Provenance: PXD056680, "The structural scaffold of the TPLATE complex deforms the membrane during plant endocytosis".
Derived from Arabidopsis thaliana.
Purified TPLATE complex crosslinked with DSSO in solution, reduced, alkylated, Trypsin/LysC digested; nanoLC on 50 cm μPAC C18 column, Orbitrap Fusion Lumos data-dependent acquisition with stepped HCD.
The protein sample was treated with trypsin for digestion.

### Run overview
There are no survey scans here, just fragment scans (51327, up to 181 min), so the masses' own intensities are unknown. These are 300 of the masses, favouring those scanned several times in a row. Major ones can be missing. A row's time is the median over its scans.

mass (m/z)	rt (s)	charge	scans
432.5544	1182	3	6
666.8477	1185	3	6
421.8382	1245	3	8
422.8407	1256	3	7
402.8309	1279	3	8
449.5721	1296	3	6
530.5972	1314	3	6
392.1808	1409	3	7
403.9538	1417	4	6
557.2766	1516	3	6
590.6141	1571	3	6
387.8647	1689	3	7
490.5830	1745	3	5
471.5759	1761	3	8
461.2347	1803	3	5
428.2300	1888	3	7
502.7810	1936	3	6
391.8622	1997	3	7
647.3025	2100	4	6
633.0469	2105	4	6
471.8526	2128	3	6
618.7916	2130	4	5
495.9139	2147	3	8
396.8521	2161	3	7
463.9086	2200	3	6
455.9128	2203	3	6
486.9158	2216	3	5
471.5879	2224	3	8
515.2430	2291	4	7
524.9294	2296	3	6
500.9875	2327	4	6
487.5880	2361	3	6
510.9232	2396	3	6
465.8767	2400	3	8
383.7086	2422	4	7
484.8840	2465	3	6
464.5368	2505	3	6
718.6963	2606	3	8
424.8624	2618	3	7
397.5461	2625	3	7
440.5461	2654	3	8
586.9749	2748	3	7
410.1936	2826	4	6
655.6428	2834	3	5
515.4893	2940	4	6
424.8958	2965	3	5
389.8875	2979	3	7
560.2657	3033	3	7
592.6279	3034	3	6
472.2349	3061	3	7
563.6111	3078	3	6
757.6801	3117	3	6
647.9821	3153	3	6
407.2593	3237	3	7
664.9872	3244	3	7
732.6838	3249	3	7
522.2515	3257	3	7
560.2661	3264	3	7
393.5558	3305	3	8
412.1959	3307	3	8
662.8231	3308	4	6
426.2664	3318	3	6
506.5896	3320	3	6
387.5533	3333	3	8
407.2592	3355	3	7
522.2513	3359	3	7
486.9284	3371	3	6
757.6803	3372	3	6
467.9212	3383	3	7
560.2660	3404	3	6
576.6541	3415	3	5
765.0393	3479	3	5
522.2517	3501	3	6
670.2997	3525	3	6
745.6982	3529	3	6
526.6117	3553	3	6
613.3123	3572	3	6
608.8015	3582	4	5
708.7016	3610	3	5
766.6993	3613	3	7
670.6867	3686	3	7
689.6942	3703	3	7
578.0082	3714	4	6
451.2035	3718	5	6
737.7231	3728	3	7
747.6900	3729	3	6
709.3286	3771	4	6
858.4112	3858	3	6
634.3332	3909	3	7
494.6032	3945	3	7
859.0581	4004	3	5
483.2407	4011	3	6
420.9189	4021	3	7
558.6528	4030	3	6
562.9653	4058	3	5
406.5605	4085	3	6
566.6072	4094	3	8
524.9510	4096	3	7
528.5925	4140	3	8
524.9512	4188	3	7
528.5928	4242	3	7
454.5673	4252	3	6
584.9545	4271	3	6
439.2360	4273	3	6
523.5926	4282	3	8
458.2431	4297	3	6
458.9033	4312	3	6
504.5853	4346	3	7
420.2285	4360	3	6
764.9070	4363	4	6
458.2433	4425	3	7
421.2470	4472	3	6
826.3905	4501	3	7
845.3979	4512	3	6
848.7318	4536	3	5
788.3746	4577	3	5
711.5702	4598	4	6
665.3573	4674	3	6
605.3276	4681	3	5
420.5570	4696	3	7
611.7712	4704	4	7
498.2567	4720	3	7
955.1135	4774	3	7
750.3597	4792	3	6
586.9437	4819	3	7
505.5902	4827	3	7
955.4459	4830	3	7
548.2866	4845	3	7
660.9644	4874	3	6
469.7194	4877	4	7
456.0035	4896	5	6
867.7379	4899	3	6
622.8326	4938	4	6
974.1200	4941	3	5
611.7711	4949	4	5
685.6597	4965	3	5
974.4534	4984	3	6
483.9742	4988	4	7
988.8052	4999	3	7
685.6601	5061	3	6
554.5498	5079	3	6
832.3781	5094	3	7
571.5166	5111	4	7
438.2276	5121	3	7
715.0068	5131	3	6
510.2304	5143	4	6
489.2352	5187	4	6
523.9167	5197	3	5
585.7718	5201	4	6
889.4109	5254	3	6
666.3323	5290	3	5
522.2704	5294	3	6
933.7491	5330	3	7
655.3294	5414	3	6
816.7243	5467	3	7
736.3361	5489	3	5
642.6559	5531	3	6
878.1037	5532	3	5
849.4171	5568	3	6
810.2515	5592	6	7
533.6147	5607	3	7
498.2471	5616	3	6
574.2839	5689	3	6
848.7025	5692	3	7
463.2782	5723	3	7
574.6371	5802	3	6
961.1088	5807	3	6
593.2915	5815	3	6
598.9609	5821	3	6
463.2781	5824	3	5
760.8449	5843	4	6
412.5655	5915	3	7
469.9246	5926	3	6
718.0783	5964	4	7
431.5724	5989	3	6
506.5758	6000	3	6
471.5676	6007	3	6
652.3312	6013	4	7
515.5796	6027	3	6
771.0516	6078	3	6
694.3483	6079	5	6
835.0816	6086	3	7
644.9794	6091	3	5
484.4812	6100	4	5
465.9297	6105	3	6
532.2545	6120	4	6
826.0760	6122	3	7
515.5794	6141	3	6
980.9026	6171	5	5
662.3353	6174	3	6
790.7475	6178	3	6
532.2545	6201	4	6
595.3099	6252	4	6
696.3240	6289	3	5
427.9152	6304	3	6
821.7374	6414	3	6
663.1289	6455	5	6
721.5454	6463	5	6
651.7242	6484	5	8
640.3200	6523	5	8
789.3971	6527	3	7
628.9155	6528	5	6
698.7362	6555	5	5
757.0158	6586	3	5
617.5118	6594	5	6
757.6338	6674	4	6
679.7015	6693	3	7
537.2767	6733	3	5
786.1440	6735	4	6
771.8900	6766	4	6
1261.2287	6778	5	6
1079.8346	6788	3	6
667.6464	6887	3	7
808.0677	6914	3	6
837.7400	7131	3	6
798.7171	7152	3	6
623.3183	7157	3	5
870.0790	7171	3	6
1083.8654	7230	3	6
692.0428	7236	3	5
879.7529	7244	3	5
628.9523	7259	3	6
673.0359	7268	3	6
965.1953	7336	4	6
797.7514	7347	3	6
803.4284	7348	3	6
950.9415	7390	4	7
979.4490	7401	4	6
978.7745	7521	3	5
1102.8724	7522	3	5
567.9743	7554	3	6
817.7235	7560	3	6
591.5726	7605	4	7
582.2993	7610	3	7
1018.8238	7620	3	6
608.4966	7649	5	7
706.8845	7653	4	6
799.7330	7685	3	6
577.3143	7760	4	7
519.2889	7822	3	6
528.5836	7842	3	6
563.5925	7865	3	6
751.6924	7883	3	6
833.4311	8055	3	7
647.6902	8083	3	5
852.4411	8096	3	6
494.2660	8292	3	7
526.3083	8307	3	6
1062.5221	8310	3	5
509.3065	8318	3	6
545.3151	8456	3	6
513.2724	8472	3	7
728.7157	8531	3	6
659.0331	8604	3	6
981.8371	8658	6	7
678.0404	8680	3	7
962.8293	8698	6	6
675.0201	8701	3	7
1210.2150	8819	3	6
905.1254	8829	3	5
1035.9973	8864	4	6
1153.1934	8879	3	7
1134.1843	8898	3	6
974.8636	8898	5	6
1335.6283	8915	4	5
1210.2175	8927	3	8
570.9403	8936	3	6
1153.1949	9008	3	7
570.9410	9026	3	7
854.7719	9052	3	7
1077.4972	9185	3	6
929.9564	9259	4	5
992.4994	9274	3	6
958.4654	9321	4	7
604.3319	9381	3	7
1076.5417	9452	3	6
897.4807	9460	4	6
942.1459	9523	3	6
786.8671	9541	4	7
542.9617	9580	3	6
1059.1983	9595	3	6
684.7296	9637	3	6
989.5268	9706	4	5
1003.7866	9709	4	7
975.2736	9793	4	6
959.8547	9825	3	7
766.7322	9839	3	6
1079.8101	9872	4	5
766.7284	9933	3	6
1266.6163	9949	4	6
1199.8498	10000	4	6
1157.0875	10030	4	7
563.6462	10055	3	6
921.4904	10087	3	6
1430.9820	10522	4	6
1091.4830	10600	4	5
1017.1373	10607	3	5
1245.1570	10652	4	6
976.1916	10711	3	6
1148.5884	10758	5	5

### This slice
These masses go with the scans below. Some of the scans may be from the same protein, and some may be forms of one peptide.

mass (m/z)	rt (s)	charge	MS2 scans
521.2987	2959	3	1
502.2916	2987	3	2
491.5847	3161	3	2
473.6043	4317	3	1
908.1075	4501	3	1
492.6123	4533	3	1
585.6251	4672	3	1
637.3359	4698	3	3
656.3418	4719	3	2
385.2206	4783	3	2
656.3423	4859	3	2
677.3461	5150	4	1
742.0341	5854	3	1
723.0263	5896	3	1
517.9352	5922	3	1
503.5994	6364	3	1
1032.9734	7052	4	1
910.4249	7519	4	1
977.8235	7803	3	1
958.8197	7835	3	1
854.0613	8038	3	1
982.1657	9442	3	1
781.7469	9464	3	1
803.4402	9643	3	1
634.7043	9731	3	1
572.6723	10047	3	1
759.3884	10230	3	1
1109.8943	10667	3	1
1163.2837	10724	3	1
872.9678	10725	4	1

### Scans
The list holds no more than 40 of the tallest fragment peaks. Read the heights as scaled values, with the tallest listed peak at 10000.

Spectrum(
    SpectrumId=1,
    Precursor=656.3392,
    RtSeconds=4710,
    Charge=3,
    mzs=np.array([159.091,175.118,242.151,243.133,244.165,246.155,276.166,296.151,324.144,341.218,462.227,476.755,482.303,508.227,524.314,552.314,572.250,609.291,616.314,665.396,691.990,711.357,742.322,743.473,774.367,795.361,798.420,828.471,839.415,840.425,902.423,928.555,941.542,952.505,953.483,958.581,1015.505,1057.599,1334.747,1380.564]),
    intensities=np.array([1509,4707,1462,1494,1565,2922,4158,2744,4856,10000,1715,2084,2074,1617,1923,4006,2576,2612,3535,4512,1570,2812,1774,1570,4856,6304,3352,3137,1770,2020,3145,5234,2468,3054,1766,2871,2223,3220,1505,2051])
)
What each peak is: 175.118: y1 +R | 276.166: y2 +T | 774.367: y7 | 902.423: y8 +Q | 1015.505: y9 +L | 242.151: b2 +QL | 711.357: b5 +H[Carbamidomethyl]FQ | 839.415: b6 +Q | 952.505: b7 +I | 476.755: b7 2+
Best hit: QLH[Carbamidomethyl]FQQILQGQTPDTR
Conf.: tentative
Close rivals: [Carbamidomethyl]-QLHFQQILQGQTPDTR (speculative)

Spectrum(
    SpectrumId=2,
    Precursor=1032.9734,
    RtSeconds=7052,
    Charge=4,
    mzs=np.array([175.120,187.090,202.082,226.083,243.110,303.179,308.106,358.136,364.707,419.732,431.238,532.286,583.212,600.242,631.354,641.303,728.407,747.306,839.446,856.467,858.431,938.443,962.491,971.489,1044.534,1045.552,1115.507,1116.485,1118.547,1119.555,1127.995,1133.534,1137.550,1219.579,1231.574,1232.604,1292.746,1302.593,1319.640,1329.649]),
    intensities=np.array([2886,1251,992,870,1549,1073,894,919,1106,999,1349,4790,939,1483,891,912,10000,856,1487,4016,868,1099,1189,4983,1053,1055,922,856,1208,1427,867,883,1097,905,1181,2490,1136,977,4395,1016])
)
What each peak is: 175.120: y1 +R | 303.179: y2 +Q | 431.238: y3 +Q | 532.286: y4 +T | 631.354: y5 +V | 728.407: y6 +P | 364.707: y6 2+ | 856.467: y7 +Q | 971.489: y8 +D | 1232.604: y10 +NF | 1319.640: y11 +S | 1219.579: y34 3+ | 243.110: b2 +NQ | 358.136: b3 +D | 600.242: b5 +NQ | 747.306: b6 +F | 839.446: y7-NH3 | 419.732: y7-H2O 2+ | 226.083: b2-NH3 | 583.212: b5-NH3 | 1115.507: b9-H2O | 1116.485: b9-NH3 | 202.082: internal SN | 308.106: internal FC[Carbamidomethyl]
Best hit: NQDNQFC[Carbamidomethyl]LLGGFSVSGHGTSNNSSSNVSNFDQPVTQQR as its M+1 isotope
Conf.: fair

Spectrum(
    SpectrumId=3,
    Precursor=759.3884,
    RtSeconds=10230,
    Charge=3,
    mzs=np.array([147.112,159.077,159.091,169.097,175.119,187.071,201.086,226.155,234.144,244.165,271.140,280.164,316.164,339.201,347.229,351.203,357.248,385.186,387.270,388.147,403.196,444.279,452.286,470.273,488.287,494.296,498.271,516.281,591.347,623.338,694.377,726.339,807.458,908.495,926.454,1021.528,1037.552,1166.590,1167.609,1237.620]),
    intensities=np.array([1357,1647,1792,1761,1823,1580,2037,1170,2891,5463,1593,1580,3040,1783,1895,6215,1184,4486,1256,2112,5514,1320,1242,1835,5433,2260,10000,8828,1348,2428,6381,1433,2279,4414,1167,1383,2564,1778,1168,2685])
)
What each peak is: 147.112: y1 +K | 234.144: y2 +S | 347.229: y3 +L | 494.296: y4 +F | 623.338: y5 +E | 694.377: y6 +A | 807.458: y7 +L | 1037.552: y9 +ET | 1166.590: y10 +E | 1237.620: y11 +A | 187.071: b2 +DA | 388.147: b4 +NS | 726.339: b8 | 926.454: b10 +LS | 1021.528: b11-H2O | 159.077: a2 | 339.201: internal PAGL | 452.286: internal PAGLL
Best hit: DANSPAGLLSIAEETLAEFLSK
Conf.: good

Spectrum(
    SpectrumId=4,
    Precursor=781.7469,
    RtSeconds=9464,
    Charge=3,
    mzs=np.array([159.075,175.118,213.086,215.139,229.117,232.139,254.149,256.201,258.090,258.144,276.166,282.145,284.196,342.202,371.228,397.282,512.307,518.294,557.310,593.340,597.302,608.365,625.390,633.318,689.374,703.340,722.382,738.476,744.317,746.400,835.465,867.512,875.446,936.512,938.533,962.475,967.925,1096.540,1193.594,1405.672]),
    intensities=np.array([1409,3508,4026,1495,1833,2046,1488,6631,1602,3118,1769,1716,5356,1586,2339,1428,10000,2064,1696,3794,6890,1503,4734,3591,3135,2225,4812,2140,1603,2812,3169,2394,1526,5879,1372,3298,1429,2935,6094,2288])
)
What each peak is: 175.118: y1 +R | 232.139: y2 +G | 593.340: y5 +TFL | 722.382: y6 +E | 835.465: y7 +L | 936.512: y8 +T | 1096.540: y9 +C[Carbamidomethyl] | 1193.594: y10 +P | 597.302: y10 2+ | 1405.672: y12 +PD | 703.340: y12 2+ | 284.196: b2 +[Carbamidomethyl]-LL | 397.282: b3 +L | 512.307: b4 +D | 625.390: b5 +L | 738.476: b6 +L | 867.512: b7 +E | 256.201: a2 | 213.086: internal PD | 215.139: internal TL | 229.117: internal LD | 258.090: internal PC[Carbamidomethyl] | 342.202: internal LLD
Best hit: [Carbamidomethyl]-LLLDLLEAPDPC[Carbamidomethyl]TLETFLGR
Conf.: fair

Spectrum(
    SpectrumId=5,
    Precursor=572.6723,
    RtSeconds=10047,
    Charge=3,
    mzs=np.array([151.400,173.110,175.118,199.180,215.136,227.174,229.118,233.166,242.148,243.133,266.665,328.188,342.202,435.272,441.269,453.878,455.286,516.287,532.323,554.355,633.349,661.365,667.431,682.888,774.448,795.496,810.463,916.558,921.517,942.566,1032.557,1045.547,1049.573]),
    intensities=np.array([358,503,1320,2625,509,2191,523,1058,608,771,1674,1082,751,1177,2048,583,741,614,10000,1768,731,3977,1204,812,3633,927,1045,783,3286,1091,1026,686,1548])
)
What each peak is: 175.118: y1 +R | 435.272: y3 +FL | 532.323: y4 +P | 266.665: y4 2+ | 661.365: y5 +E | 774.448: y6 +L | 921.517: y7 +F | 1049.573: y8 +Q | 227.174: b2 +LL | 441.269: b4 +VD | 554.355: b5 +L | 667.431: b6 +L | 795.496: b7 +Q | 942.566: b8 +F | 1032.557: y8-NH3 | 516.287: y8-H2O 2+ | 199.180: a2 | 215.136: internal LE-CO | 229.118: internal DL | 242.148: internal LQ | 243.133: internal LE | 328.188: internal LVD | 342.202: internal DLL
Best hit: LLVDLLQFLEPFLR
Conf.: firm

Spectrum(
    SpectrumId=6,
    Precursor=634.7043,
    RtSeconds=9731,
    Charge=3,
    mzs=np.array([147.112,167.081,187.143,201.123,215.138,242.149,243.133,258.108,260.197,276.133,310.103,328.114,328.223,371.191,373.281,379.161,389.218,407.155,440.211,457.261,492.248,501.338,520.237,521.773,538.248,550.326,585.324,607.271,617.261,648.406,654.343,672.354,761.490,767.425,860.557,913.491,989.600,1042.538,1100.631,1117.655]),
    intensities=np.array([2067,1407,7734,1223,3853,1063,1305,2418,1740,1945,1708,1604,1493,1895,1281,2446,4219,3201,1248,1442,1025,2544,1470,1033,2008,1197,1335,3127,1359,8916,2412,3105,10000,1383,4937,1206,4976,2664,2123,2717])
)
What each peak is: 147.112: y1 +K | 260.197: y2 +I | 373.281: y3 +I | 187.143: y3 2+ | 501.338: y4 +Q | 648.406: y5 +F | 761.490: y6 +L | 860.557: y7 +V | 989.600: y8 +E | 1117.655: y9 +Q | 215.138: b2 +TL | 328.223: b3 +L | 457.261: b4 +E | 585.324: b5 +Q | 672.354: b6 +S | 913.491: b8 +LQ | 1042.538: b9 +E | 1100.631: y9-NH3 | 550.326: y9-H2O 2+ | 654.343: b6-H2O | 767.425: b7-H2O | 201.123: internal SL | 242.149: internal LQ | 243.133: internal LE | 258.108: internal EQ | 276.133: internal FQ | 371.191: internal LEQ | 389.218: internal LFQ
Best hit: TLLEQSLQEVLFQIIK
Conf.: firm

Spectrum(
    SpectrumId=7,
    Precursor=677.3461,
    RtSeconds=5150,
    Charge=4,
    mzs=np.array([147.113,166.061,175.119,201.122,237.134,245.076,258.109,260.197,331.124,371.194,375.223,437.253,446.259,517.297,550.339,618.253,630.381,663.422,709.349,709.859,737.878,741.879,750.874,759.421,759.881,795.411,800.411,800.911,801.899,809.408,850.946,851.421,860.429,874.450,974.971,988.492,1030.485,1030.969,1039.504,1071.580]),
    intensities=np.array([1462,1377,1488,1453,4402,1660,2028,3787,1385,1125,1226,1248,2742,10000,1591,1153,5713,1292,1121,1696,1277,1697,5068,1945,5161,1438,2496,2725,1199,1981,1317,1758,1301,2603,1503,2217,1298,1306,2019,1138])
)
What each peak is: 147.113: y1 +K | 260.197: y2 +L | 375.223: y3 +D | 446.259: y4 +A | 517.297: y5 +A | 630.381: y6 +I | 759.421: y7 +E | 874.450: y8 +D | 988.492: y9 +N | 709.859: y13 2+ | 237.134: b2 +VH | 437.253: b4 +TV | 550.339: b5 +L | 663.422: b6 +I | 709.349: b12 2+ | 759.881: b13 2+ +T | 809.408: b14 2+ +V | 750.874: b13-H2O 2+ | 800.411: b14-H2O 2+ | 851.421: b15-NH3 2+ | 1030.485: b18-NH3 2+ | 201.122: internal TV | 245.076: internal DE | 258.109: internal AAD | 331.124: internal TND | 371.194: internal IAAD | 800.911: b14-H2O 2+ isotope
Best hit: VHTVLISTQH[Carbamidomethyl]DETVTNDEIAADLK
Conf.: tentative
Close rivals: VHTVLISTQHDE[Carbamidomethyl]TVTNDEIAADLK (speculative); VHTVLISTQHD[Carbamidomethyl]ETVTNDEIAADLK (speculative)

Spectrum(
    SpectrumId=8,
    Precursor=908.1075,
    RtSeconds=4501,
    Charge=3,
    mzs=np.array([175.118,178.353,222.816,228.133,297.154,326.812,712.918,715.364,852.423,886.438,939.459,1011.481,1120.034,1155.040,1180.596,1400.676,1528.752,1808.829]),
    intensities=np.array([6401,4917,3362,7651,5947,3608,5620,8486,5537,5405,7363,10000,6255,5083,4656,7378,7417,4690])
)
What each peak is: 175.118: y1 +R | 715.364: y7 | 852.423: y8 +H | 939.459: y9 +S | 1180.596: y11 +QL | 1400.676: y13 +GY | 1528.752: y15 +GA | 886.438: y18 2+ +GSV | 1011.481: y20 2+ +SY | 1155.040: y23 2+ +ASE | 228.133: b2 +LN | 297.154: b3-H2O
Best hit: LNSVASESYGSVGAGYQLSHGSPEAVR
Conf.: good

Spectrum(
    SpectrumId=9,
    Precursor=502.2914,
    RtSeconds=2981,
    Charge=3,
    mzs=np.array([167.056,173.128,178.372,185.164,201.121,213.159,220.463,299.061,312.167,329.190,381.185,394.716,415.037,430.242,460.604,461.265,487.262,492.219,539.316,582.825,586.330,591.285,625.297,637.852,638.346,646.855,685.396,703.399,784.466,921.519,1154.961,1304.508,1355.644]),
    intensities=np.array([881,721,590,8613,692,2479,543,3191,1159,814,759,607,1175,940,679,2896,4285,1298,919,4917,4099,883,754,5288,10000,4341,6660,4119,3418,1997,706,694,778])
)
What each peak is: 329.190: y3 +PGR | 430.242: y4 +T | 487.262: y5 +G | 586.330: y6 +V | 685.396: y7 +V | 784.466: y8 +V | 921.519: y9 +H | 461.265: y9 2+ | 539.316: y11 2+ +GV | 582.825: y12 2+ +S | 646.855: y13 2+ +Q | 703.399: y14 2+ +L | 213.159: b2 +VL | 312.167: y3-NH3 | 637.852: y13-H2O 2+ | 638.346: y13-NH3 2+ | 185.164: a2 | 381.185: internal SGVH
Best hit: VLQSGVHVVVGTPGR
Conf.: firm

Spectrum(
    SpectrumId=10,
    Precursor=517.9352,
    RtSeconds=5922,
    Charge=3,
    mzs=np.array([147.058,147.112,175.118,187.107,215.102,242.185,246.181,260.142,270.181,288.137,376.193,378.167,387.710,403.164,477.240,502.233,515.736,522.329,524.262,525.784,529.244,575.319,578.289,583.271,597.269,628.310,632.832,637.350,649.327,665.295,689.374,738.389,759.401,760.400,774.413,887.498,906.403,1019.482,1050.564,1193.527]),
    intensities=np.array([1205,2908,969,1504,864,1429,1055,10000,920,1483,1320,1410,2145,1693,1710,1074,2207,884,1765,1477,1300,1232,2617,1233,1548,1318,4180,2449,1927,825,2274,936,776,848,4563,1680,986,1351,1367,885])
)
What each peak is: 147.112: y1 +K | 246.181: y2 +V | 522.329: y4 +YL | 637.350: y5 +D | 774.413: y6 +H | 387.710: y6 2+ | 887.498: y7 +I | 1050.564: y8 +Y | 525.784: y8 2+ | 575.319: y9 2+ +V | 632.832: y10 2+ +D | 689.374: y11 2+ +L | 288.137: b2 +[Carbamyl]-ML | 403.164: b3 +D | 502.233: b4 +V | 665.295: b5 +Y | 515.736: b8 2+ +IHD | 1193.527: b9 +Y | 597.269: b9 2+ | 147.058: a1 | 260.142: a2 | 187.107: internal DV-CO | 215.102: internal DV | 378.167: internal DVY | 529.244: internal YIHD
Best hit: [Carbamyl]-MLDVYIHDYLVK
Conf.: fair

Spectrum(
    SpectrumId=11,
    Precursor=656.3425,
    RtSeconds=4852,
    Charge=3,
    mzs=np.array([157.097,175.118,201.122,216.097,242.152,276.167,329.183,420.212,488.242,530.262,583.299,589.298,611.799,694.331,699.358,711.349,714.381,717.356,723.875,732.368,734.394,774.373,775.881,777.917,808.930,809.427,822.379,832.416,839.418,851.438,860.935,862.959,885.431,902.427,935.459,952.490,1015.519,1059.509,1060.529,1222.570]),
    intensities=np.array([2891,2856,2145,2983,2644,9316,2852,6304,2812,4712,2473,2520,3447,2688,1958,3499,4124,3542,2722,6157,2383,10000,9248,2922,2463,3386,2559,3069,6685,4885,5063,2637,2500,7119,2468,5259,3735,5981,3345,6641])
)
What each peak is: 175.118: y1 +R | 276.167: y2 +T | 488.242: y4 +PD | 589.298: y5 +T | 717.356: y6 +Q | 774.373: y7 +G | 902.427: y8 +Q | 1015.519: y9 +L | 242.152: b2 +QL | 583.299: b4 +H[Carbamidomethyl]F | 711.349: b5 +Q | 839.418: b6 +Q | 420.212: b6 2+ | 952.490: b7 +I | 694.331: b5-NH3 | 822.379: b6-NH3 | 935.459: b7-NH3
Best hit: QLH[Carbamidomethyl]FQQILQGQTPDTR
Conf.: tentative
Close rivals: [Carbamidomethyl]-QLHFQQILQGQTPDTR (speculative)

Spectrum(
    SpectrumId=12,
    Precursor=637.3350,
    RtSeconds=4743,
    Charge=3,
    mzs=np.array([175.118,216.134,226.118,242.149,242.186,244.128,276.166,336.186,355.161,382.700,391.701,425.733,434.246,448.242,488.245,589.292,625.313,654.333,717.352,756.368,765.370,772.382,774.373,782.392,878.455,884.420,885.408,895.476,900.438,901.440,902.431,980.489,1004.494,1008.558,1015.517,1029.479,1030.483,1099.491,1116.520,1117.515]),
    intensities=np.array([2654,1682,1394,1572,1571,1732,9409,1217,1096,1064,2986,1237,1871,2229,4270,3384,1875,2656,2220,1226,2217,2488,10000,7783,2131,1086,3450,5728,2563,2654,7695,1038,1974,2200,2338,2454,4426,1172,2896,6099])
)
What each peak is: 175.118: y1 +R | 276.166: y2 +T | 488.245: y4 +PD | 589.292: y5 +T | 717.352: y6 +Q | 774.373: y7 +G | 902.431: y8 +Q | 1015.517: y9 +L | 242.149: b2 +QL | 654.333: b5 +HFQ | 782.392: b6 +Q | 391.701: b6 2+ | 895.476: b7 +I | 448.242: b7 2+ | 1008.558: b8 +L | 756.368: y7-H2O | 884.420: y8-H2O | 885.408: y8-NH3 | 765.370: b6-NH3 | 878.455: b7-NH3
Best hit: QLHFQQILQGQTPDTR
Conf.: firm

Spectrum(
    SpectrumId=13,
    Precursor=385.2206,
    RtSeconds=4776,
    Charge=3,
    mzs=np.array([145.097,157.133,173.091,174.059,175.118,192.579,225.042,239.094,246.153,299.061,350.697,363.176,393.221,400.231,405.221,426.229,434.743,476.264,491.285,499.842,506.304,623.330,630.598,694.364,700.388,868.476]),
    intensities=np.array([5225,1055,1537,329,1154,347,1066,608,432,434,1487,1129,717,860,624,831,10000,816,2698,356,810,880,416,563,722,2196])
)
What each peak is: 173.091: b2 +TA | 868.476: b9 | 145.097: a2
Best hit: TAVPEGSLIGIP
Conf.: tentative

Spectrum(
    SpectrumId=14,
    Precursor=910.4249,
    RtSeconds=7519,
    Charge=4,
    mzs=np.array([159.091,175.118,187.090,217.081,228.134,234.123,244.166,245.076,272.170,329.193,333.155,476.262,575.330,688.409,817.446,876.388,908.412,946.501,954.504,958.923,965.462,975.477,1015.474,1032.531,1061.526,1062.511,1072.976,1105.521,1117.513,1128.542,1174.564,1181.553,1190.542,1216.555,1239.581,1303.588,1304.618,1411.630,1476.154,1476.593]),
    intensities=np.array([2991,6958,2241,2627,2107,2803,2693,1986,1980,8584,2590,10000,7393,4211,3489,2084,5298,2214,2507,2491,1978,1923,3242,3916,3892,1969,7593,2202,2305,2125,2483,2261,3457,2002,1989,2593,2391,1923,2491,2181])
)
What each peak is: 175.118: y1 +R | 329.193: y3 +PG | 476.262: y4 +F | 575.330: y5 +V | 688.409: y6 +I | 817.446: y7 +E | 946.501: y8 +E | 1061.526: y9 +D | 217.081: b2 +SE | 908.412: b8 | 1239.581: b11 +PPH | 958.923: b17 2+ | 1015.474: b18 2+ +L | 1072.976: b19 2+ +D | 1411.630: b25 2+ | 1476.154: b26 2+ +E | 876.388: b16-H2O 2+ | 1216.555: b22-H2O 2+ | 245.076: internal ED
Best hit: SESEVYGRPPHAEDQSFLDFSAQDEEIVFPGR
Conf.: good

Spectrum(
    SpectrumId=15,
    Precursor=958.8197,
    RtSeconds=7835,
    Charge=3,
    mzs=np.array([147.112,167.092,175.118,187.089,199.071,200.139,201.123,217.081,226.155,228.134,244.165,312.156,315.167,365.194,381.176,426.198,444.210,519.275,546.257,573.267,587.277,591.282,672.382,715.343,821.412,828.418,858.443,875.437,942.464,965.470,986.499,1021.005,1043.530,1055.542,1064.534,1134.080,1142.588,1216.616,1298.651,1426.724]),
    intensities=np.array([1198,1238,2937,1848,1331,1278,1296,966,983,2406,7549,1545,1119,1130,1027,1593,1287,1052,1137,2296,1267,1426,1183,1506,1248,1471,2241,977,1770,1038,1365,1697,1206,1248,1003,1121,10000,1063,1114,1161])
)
What each peak is: 147.112: y1 +K | 244.165: y2 +P | 587.277: y5 +NND | 715.343: y6 +Q | 828.418: y7 +I | 942.464: y8 +N | 1055.542: y9 +L | 1142.588: y10 +S | 1298.651: y12 +GV | 1426.724: y14 +GA | 875.437: y17 2+ +HAD | 217.081: b2 +ES | 444.210: b4 +LN | 591.282: b5 +F | 858.443: b8 +PGL | 226.155: y2-H2O | 519.275: y9-H2O 2+ | 1134.080: y23-NH3 2+ | 199.071: b2-H2O | 312.156: b3-H2O | 426.198: b4-H2O | 573.267: b5-H2O | 200.139: internal LN-CO | 201.123: internal SL | 228.134: internal LN | 315.167: internal SLN
Best hit: ESLNFPGLGPLHADGAGVSLNIQNNDPK
Conf.: firm

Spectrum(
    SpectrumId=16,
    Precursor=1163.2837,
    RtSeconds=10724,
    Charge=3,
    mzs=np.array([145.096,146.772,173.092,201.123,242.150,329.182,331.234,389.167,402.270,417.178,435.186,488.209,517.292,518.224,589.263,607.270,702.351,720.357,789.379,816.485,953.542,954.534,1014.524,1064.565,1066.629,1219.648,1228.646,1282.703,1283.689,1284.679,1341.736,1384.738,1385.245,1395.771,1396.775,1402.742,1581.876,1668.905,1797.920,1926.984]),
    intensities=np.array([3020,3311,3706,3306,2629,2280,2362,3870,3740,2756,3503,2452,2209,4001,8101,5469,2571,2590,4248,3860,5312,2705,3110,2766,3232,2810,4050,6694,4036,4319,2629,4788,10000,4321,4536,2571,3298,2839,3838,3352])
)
What each peak is: 331.234: y3 +LAK | 402.270: y4 +A | 517.292: y5 +D | 816.485: y8 +SLV | 953.542: y9 +H | 1066.629: y10 +L | 1282.703: y12 +SE | 1395.771: y13 +I | 1581.876: y15 +SV | 1668.905: y16 +S | 1926.984: y18 +EE | 1014.524: y19 2+ +T | 1284.679: y24 2+ | 1384.738: y26 2+ +SL | 173.092: b2 +TA | 389.167: b4 +TD | 607.270: b6 +FA | 720.357: b7 +I | 201.123: y2-NH3 | 1219.648: y23-NH3 2+ | 518.224: b5-H2O | 589.263: b6-H2O | 702.351: b7-H2O | 789.379: b8-H2O | 145.096: a2 | 242.150: internal LQ | 329.182: internal LQS | 435.186: internal ATDF | 1385.245: y26 2+ isotope | 1396.775: y13 isotope
Best hit: TATDFAISLLQSLVTEESSVISELHSLVDALAK
Conf.: firm

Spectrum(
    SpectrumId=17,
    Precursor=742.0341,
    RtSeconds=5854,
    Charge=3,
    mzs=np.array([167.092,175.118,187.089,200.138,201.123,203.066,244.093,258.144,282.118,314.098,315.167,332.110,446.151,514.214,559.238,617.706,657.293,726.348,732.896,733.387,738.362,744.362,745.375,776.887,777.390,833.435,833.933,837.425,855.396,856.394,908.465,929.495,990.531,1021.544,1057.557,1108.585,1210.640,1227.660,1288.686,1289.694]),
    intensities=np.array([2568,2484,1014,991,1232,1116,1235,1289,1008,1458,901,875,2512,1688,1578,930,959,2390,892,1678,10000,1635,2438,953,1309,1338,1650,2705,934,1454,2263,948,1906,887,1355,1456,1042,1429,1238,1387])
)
What each peak is: 175.118: y1 +R | 738.362: y7 | 837.425: y8 +V | 908.465: y9 +A | 1021.544: y10 +L | 1108.585: y11 +S | 776.887: y15 2+ | 833.435: y16 2+ +I | 203.066: b2 +DS | 332.110: b3 +E | 446.151: b4 +N | 559.238: b5 +I | 314.098: b3-H2O | 201.123: internal SL | 244.093: internal EN | 777.390: y15 2+ isotope | 833.933: y16 2+ isotope
Best hit: DSENIIDVETSLAVPH[Carbamidomethyl]GGGTR
Conf.: fair

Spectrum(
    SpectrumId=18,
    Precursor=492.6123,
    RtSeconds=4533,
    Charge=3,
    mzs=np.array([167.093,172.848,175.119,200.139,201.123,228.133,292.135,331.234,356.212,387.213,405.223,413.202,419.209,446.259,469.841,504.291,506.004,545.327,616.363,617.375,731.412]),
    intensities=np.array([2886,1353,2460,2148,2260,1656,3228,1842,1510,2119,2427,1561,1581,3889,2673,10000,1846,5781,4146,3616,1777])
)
What each peak is: 331.234: y3 +LAK | 446.259: y4 +D | 545.327: y5 +V | 616.363: y6 +A | 405.223: b3 +H[Carbamidomethyl]PI | 504.291: b4 +V | 617.375: b5 +I | 731.412: b6 +N | 200.139: y2-H2O | 201.123: y2-NH3 | 387.213: b3-H2O | 167.093: a1 | 228.133: internal IN
Best hit: H[Carbamidomethyl]PIVINEAVDLAK
Conf.: tentative
Close rivals: [Carbamidomethyl]-HPIVINEAVDLAK (speculative)

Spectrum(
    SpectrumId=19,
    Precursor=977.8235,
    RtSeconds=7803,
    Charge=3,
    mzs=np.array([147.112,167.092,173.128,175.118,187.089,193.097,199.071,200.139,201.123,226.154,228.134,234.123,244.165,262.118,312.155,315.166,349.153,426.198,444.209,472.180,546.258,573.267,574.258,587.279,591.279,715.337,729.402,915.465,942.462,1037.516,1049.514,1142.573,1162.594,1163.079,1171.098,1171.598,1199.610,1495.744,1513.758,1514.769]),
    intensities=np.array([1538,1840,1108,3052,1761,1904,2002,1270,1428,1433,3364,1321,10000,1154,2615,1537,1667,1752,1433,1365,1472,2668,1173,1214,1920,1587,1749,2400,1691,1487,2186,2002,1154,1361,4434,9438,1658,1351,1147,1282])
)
What each peak is: 147.112: y1 +K | 244.165: y2 +P | 587.279: y5 +NND | 715.337: y6 +Q | 942.462: y8 +NI | 1142.573: y10 +SL | 1037.516: y20 2+ | 1171.098: y23 2+ +PGL | 444.209: b4 | 591.279: b5 +F | 915.465: b9 | 226.154: y2-H2O | 1162.594: y23-NH3 2+ | 199.071: b2-H2O | 312.155: b3-H2O | 426.198: b4-H2O | 573.267: b5-H2O | 574.258: b5-NH3 | 173.128: internal SL-CO | 200.139: internal LN-CO | 201.123: internal SL | 228.134: internal LN | 234.123: internal NF-CO | 262.118: internal NF | 315.166: internal SLN | 472.180: internal QNND | 1171.598: y23 2+ isotope
Best hit: ESLNFPGLGPLH[Carbamidomethyl]ADGAGVSLNIQNNDPK
Conf.: speculative

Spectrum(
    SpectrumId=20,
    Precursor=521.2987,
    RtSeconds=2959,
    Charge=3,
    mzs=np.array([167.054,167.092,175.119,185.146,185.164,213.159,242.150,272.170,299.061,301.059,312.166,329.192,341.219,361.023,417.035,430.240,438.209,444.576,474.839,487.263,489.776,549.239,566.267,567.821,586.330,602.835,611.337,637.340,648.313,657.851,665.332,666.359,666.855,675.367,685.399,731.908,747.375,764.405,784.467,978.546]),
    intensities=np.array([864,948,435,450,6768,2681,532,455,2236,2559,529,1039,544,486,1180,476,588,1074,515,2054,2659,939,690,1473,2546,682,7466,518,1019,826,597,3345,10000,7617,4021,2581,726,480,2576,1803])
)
Against scan 9, the neutral mass is about 57.02 Da heavier. Recurring here: that scan's b2, y3, y4, y5, y6, y7 and y8. Shifted by that mass, divided by the ion's charge: that scan's y9 to 978.546, y9 2+ to 489.776, y11 2+ to 567.821, y12 2+ to 611.337, y13 2+ to 675.367.
What each peak is: 175.119: y1 +R | 329.192: y3 +PG | 430.240: y4 +T | 487.263: y5 +G | 586.330: y6 +V | 685.399: y7 +V | 784.467: y8 +V | 978.546: y9 +H[Carbamidomethyl] | 489.776: y9 2+ | 567.821: y11 2+ +GV | 611.337: y12 2+ +S | 675.367: y13 2+ +Q | 731.908: y14 2+ +L | 213.159: b2 +VL | 341.219: b3 +Q | 312.166: y3-NH3 | 666.359: y13-H2O 2+ | 666.855: y13-NH3 2+ | 185.164: a2 | 242.150: internal LQ | 438.209: internal SGVH[Carbamidomethyl]
Best hit: VLQSGVH[Carbamidomethyl]VVVGTPGR
Conf.: good

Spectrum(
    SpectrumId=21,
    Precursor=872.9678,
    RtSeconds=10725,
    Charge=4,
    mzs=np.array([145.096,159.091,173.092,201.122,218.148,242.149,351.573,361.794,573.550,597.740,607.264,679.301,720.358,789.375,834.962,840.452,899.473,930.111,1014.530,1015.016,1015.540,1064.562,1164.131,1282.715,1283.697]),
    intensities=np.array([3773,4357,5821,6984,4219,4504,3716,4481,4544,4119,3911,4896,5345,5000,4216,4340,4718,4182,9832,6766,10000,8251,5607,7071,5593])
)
What each peak is: 218.148: y2 +AK | 1282.715: y12 | 834.962: y16 2+ | 899.473: y17 2+ +E | 1014.530: y19 2+ +TE | 1164.131: y22 2+ +SLV | 173.092: b2 +TA | 607.264: b6 | 720.358: b7 +I | 201.122: y2-NH3 | 789.375: b8-H2O | 1015.540: b10-H2O | 145.096: a2 | 242.149: internal LQ
Best hit: TATDFAISLLQSLVTEESSVISELHSLVDALAK as its M+1 isotope
Conf.: good

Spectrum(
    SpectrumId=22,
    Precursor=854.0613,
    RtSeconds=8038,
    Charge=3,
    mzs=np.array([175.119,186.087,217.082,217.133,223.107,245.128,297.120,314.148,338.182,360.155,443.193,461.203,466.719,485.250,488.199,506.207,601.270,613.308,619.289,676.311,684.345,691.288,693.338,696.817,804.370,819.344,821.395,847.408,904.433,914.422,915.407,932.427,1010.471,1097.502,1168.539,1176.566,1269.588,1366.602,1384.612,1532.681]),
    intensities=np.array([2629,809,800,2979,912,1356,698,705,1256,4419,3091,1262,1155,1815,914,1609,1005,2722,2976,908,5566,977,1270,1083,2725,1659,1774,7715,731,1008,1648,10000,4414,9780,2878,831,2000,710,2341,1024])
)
What each peak is: 175.119: y1 +R | 338.182: y2 +Y | 485.250: y3 +F | 613.308: y4 +Q | 684.345: y5 +A | 847.408: y6 +Y | 1010.471: y7 +Y | 1097.502: y8 +S | 1168.539: y9 +A | 1269.588: y10 +T | 1384.612: y11 +D | 619.289: b5 | 676.311: b6 +G | 804.370: b7 +Q | 932.427: b8 +Q | 1366.602: y11-H2O | 914.422: b8-H2O | 915.407: b8-NH3 | 1532.681: b14-H2O | 904.433: a8 | 186.087: internal GQ | 217.082: internal DT | 217.133: internal PF-CO | 245.128: internal PF | 360.155: internal PFD | 461.203: internal PFDT
Best hit: [Carbamyl]-LPSFMGQQPFDTASYYAQFYR
Conf.: tentative

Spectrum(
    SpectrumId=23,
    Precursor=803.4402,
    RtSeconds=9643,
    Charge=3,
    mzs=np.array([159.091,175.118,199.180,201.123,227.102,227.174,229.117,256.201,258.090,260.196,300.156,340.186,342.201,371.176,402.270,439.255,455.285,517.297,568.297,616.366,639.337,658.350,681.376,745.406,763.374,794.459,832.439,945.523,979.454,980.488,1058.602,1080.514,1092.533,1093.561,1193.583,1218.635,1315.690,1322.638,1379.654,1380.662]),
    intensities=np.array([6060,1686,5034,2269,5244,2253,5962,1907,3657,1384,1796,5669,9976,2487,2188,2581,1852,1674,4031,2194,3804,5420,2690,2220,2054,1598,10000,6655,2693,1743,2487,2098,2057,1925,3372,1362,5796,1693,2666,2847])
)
What each peak is: 260.196: y2 +LK | 402.270: y4 +AA | 517.297: y5 +D | 616.366: y6 +V | 745.406: y7 +E | 832.439: y8 +S | 945.523: y9 +L | 1058.602: y10 +I | 1218.635: y11 +C[Carbamidomethyl] | 1315.690: y12 +P | 658.350: y12 2+ | 229.117: b2 +ID | 342.201: b3 +L | 455.285: b4 +L | 681.376: b6 +PE | 794.459: b7 +I | 201.123: a2 | 199.180: internal LL-CO | 227.102: internal PE | 227.174: internal LL | 258.090: internal PC[Carbamidomethyl] | 300.156: internal VEA | 340.186: internal LPE | 371.176: internal PC[Carbamidomethyl]I | 439.255: internal DLLP | 568.297: internal PEIVE | 639.337: internal PEIVEA
Best hit: IDLLPEIVEAPC[Carbamidomethyl]ILSEVDAALK
Conf.: firm

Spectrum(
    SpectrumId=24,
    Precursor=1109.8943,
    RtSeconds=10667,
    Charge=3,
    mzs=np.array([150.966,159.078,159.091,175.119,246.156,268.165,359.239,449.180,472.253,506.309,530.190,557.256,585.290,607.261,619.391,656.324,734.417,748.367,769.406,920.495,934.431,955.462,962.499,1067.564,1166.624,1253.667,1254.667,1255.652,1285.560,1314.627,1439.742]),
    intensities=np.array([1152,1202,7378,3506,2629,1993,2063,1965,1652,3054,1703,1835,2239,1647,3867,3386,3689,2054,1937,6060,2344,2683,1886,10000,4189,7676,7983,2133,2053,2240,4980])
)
What each peak is: 175.119: y1 +R | 246.156: y2 +A | 359.239: y3 +I | 506.309: y4 +F | 619.391: y5 +I | 734.417: y6 +D | 920.495: y7 +W | 1067.564: y8 +F | 1166.624: y9 +V | 1253.667: y10 +S | 1439.742: y11 +W | 585.290: b6 | 656.324: b7 +A | 769.406: b8 +I | 955.462: b10 +DA | 268.165: internal PVA | 449.180: internal FWD | 472.253: internal PGGFL | 159.091: W immonium | 1254.667: y10 isotope
Best hit: VSSDPVAIDAPGGFLFEWWSVFWDIFIAR
Conf.: firm

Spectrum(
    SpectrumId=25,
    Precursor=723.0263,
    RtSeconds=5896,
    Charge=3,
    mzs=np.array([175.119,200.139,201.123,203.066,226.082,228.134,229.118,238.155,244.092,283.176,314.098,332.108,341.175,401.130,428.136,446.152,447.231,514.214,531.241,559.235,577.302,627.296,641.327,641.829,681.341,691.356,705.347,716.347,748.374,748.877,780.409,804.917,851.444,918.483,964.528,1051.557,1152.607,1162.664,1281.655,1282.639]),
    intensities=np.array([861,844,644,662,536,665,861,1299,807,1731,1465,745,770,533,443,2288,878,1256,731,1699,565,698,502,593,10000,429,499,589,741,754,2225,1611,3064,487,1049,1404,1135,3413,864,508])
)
What each peak is: 175.119: y1 +R | 447.231: y5 | 681.341: y7 +PH | 341.175: y7 2+ | 780.409: y8 +V | 851.444: y9 +A | 964.528: y10 +L | 1051.557: y11 +S | 1152.607: y12 +T | 1281.655: y13 +E | 641.327: y13 2+ | 748.374: y15 2+ +DV | 804.917: y16 2+ +I | 918.483: y18 2+ +NI | 203.066: b2 +DS | 332.108: b3 +E | 446.152: b4 +N | 559.235: b5 +I | 314.098: b3-H2O | 428.136: b4-H2O | 531.241: a5 | 200.139: internal NI-CO | 201.123: internal SL | 226.082: internal EN-H2O | 228.134: internal NI | 229.118: internal ID | 244.092: internal EN | 641.829: y13 2+ isotope | 748.877: y15 2+ isotope
Best hit: DSENIIDVETSLAVPHGGGTR
Conf.: firm

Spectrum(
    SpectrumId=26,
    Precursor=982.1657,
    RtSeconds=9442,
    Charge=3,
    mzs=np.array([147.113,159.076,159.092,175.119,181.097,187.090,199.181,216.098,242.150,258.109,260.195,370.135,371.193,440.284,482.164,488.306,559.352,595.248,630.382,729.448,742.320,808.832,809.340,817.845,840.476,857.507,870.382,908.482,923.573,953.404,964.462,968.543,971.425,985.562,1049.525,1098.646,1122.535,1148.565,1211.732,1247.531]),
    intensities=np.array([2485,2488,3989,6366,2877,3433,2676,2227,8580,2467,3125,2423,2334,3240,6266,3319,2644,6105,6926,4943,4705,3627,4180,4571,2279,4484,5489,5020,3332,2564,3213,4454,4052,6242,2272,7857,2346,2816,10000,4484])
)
What each peak is: 147.113: y1 +K | 260.195: y2 +L | 488.306: y4 +DL | 559.352: y5 +A | 630.382: y6 +A | 729.448: y7 +V | 857.507: y8 +Q | 985.562: y9 +Q | 1098.646: y10 +L | 1211.732: y11 +L | 482.164: b4 | 595.248: b5 +I | 742.320: b6 +F | 870.382: b7 +Q | 971.425: b8 +T | 1247.531: b10 +FE | 817.845: b14 2+ | 840.476: y8-NH3 | 968.543: y9-NH3 | 953.404: b8-H2O | 808.832: b14-H2O 2+ | 809.340: b14-NH3 2+ | 216.098: internal NT | 242.150: internal LQ | 258.109: internal AAD | 371.193: internal AADL
Best hit: NDHDIFQTFEGDNTVLLQQVAADLLK
Conf.: firm

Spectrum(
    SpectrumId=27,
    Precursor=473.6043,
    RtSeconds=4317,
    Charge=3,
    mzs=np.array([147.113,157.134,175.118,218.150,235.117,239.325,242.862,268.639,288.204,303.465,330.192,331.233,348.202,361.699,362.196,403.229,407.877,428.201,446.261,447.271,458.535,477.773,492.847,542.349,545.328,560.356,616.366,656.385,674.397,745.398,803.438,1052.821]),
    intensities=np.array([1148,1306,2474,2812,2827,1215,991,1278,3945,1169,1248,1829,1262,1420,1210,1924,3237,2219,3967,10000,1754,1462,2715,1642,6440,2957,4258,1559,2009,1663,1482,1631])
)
What each peak is: 147.113: y1 +K | 218.150: y2 +A | 331.233: y3 +L | 446.261: y4 +D | 545.328: y5 +V | 616.366: y6 +A | 235.117: b2 +HP | 348.202: b3 +I | 447.271: b4 +V | 560.356: b5 +I | 674.397: b6 +N | 803.438: b7 +E | 330.192: b3-H2O | 542.349: b5-H2O | 656.385: b6-H2O
Best hit: HPIVINEAVDLAK
Conf.: firm

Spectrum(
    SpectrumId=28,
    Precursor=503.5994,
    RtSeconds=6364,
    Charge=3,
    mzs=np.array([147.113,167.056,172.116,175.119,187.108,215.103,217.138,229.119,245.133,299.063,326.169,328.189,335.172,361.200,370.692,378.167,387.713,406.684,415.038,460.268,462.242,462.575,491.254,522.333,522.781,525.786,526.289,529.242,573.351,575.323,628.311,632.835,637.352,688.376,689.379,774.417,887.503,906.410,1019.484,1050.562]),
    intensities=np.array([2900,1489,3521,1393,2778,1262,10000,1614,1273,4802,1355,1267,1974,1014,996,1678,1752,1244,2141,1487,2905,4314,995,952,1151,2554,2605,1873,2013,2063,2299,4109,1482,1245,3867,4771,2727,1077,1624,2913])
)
What each peak is: 147.113: y1 +K | 522.333: y4 +YLV | 637.352: y5 +D | 774.417: y6 +H | 387.713: y6 2+ | 887.503: y7 +I | 1050.562: y8 +Y | 525.786: y8 2+ | 575.323: y9 2+ +V | 632.835: y10 2+ +D | 689.379: y11 2+ +L | 245.133: b2 +ML | 217.138: a2 | 187.108: internal DV-CO | 215.103: internal DV | 229.119: internal LD | 328.189: internal LDV | 378.167: internal DVY | 491.254: internal LDVY | 529.242: internal YIHD | 526.289: y8 2+ isotope
Best hit: MLDVYIHDYLVK
Conf.: firm

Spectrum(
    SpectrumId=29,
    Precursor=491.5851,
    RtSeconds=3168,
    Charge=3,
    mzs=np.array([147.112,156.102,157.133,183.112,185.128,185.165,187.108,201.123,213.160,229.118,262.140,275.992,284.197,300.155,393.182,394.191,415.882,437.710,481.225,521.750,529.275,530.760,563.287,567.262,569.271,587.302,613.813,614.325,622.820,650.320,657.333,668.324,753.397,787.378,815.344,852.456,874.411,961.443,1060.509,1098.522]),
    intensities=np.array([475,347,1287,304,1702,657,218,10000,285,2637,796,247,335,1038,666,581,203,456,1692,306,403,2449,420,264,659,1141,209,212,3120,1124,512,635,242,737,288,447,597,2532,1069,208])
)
What each peak is: 147.112: y1 +K | 262.140: y2 +D | 393.182: y3 +M | 563.287: y5 +AV | 650.320: y6 +S | 787.378: y7 +H | 394.191: y7 2+ | 874.411: y8 +S | 437.710: y8 2+ | 961.443: y9 +S | 481.225: y9 2+ | 1060.509: y10 +V | 530.760: y10 2+ | 587.302: y11 2+ +L | 622.820: y12 2+ +A | 229.118: b2 +DI | 300.155: b3 +A | 521.750: y10-H2O 2+ | 613.813: y12-H2O 2+ | 201.123: a2 | 157.133: internal IA-CO | 185.128: internal IA | 185.165: internal LV-CO | 187.108: internal VS | 213.160: internal LV | 284.197: internal ALV
Best hit: DIALVSSHSAVMDK
Conf.: firm

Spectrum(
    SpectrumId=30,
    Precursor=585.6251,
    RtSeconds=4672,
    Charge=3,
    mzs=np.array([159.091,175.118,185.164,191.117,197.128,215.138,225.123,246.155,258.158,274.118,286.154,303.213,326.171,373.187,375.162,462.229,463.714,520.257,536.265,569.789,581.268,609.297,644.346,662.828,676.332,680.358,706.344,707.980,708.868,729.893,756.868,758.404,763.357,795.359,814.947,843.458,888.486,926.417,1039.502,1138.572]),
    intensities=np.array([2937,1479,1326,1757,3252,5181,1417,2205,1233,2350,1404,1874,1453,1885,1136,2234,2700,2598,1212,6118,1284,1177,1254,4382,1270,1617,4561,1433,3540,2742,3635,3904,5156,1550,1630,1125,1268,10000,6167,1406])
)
What each peak is: 303.213: y2 +RK | 763.357: y6 | 926.417: y7 +Y | 463.714: y7 2+ | 1039.502: y8 +I | 520.257: y8 2+ | 1138.572: y9 +V | 569.789: y9 2+ | 662.828: y10 2+ +W | 706.344: y11 2+ +S | 756.868: y12 2+ +T | 225.123: b2-H2O | 326.171: b3-H2O | 215.138: a2 | 258.158: internal WV-CO | 274.118: internal SW | 286.154: internal WV | 373.187: internal SWV | 159.091: W immonium
Best hit: ELTSWVIYSEEDRK
Conf.: firm

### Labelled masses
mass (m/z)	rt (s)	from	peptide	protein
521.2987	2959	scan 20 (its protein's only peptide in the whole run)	VLQSGVH[Carbamidomethyl]VVVGTPGR	TIF4A-3 (rests on one peptide)
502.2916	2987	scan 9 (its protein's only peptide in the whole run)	VLQSGVHVVVGTPGR	TIF4A-3 (rests on one peptide)
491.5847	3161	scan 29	DIALVSSHSAVMDK	Flocculation protein (DUF1296) (Q0WUY5)
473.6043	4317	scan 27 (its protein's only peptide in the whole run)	HPIVINEAVDLAK	NusB/RsmB/TIM44 domain-containing protein (A0A654FSY8) (rests on one peptide)
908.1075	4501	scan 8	LNSVASESYGSVGAGYQLSHGSPEAVR	GYF domain-containing protein (A0A5S9W2N9)
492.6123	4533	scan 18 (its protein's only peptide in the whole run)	H[Carbamidomethyl]PIVINEAVDLAK (uncertain)	NusB/RsmB/TIM44 domain-containing protein (A0A654FSY8), if the peptide is right (rests on one peptide)
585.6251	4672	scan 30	ELTSWVIYSEEDRK	NOT1
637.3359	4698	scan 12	QLHFQQILQGQTPDTR	GYF domain-containing protein (A0A5S9W2N9)
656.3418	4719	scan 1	QLH[Carbamidomethyl]FQQILQGQTPDTR (uncertain)	GYF domain-containing protein (A0A5S9W2N9), if the peptide is right
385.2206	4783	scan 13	TAVPEGSLIGIP (uncertain)	LUG, if the peptide is right
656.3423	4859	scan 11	QLH[Carbamidomethyl]FQQILQGQTPDTR (uncertain)	GYF domain-containing protein (A0A5S9W2N9), if the peptide is right
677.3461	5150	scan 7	VHTVLISTQH[Carbamidomethyl]DETVTNDEIAADLK (uncertain)	METK4 (or a close relative), if the peptide is right
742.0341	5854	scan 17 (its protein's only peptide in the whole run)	DSENIIDVETSLAVPH[Carbamidomethyl]GGGTR (uncertain)	hypothetical protein (A0A7G2DZW6), if the peptide is right (rests on one peptide)
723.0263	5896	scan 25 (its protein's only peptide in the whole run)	DSENIIDVETSLAVPHGGGTR	hypothetical protein (A0A7G2DZW6) (rests on one peptide)
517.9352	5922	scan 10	[Carbamyl]-MLDVYIHDYLVK (uncertain)	LUG, if the peptide is right
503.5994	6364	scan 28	MLDVYIHDYLVK	LUG
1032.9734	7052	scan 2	NQDNQFC[Carbamidomethyl]LLGGFSVSGHGTSNNSSSNVSNFDQPVTQQR as its M+1 isotope (uncertain)	RAF24, if the peptide is right
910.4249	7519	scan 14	SESEVYGRPPHAEDQSFLDFSAQDEEIVFPGR	GYF domain-containing protein (A0A5S9W2N9)
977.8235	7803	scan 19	ESLNFPGLGPLH[Carbamidomethyl]ADGAGVSLNIQNNDPK (only a guess)	RAF24, if the peptide is right
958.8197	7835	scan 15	ESLNFPGLGPLHADGAGVSLNIQNNDPK	RAF24
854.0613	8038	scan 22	[Carbamyl]-LPSFMGQQPFDTASYYAQFYR (uncertain)	Flocculation protein (DUF1296) (Q0WUY5), if the peptide is right
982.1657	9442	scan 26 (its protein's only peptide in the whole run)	NDHDIFQTFEGDNTVLLQQVAADLLK	ACX2 (rests on one peptide)
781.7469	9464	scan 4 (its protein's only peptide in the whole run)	[Carbamidomethyl]-LLLDLLEAPDPC[Carbamidomethyl]TLETFLGR (uncertain)	SUS1, if the peptide is right (rests on one peptide)
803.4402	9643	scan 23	IDLLPEIVEAPC[Carbamidomethyl]ILSEVDAALK	NOT1
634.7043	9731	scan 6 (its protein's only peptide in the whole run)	TLLEQSLQEVLFQIIK	ATG101 (rests on one peptide)
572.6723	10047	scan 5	LLVDLLQFLEPFLR	NOT1
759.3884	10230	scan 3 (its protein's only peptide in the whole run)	DANSPAGLLSIAEETLAEFLSK	REV (rests on one peptide)
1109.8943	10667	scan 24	VSSDPVAIDAPGGFLFEWWSVFWDIFIAR	LUG
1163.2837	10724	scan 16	TATDFAISLLQSLVTEESSVISELHSLVDALAK	NOT1
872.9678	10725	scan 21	TATDFAISLLQSLVTEESSVISELHSLVDALAK as its M+1 isotope	NOT1

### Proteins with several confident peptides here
- Scans 5, 16, 21, 23 and 30: 4 peptides of Transcription regulator (NOT1, F4HVV6). These scans cover residues 1754-1767, 1802-1834, 2116-2129 and 2201-2222 of its 2431 residues.
- Scans 8, 12 and 14: 3 peptides of GYF domain-containing protein (C24_LOCUS2709, A0A5S9W2N9). These scans cover residues 405-431, 599-630 and 838-853 of its 1492 residues. Scans 1 and 11 may belong here too.
- Scans 24 and 28: 2 peptides of Transcriptional corepressor LEUNIG (LUG, Q9FUY2). These scans cover residues 11-22 and 38-66 of its 931 residues. Scans 10 and 13 may belong here too.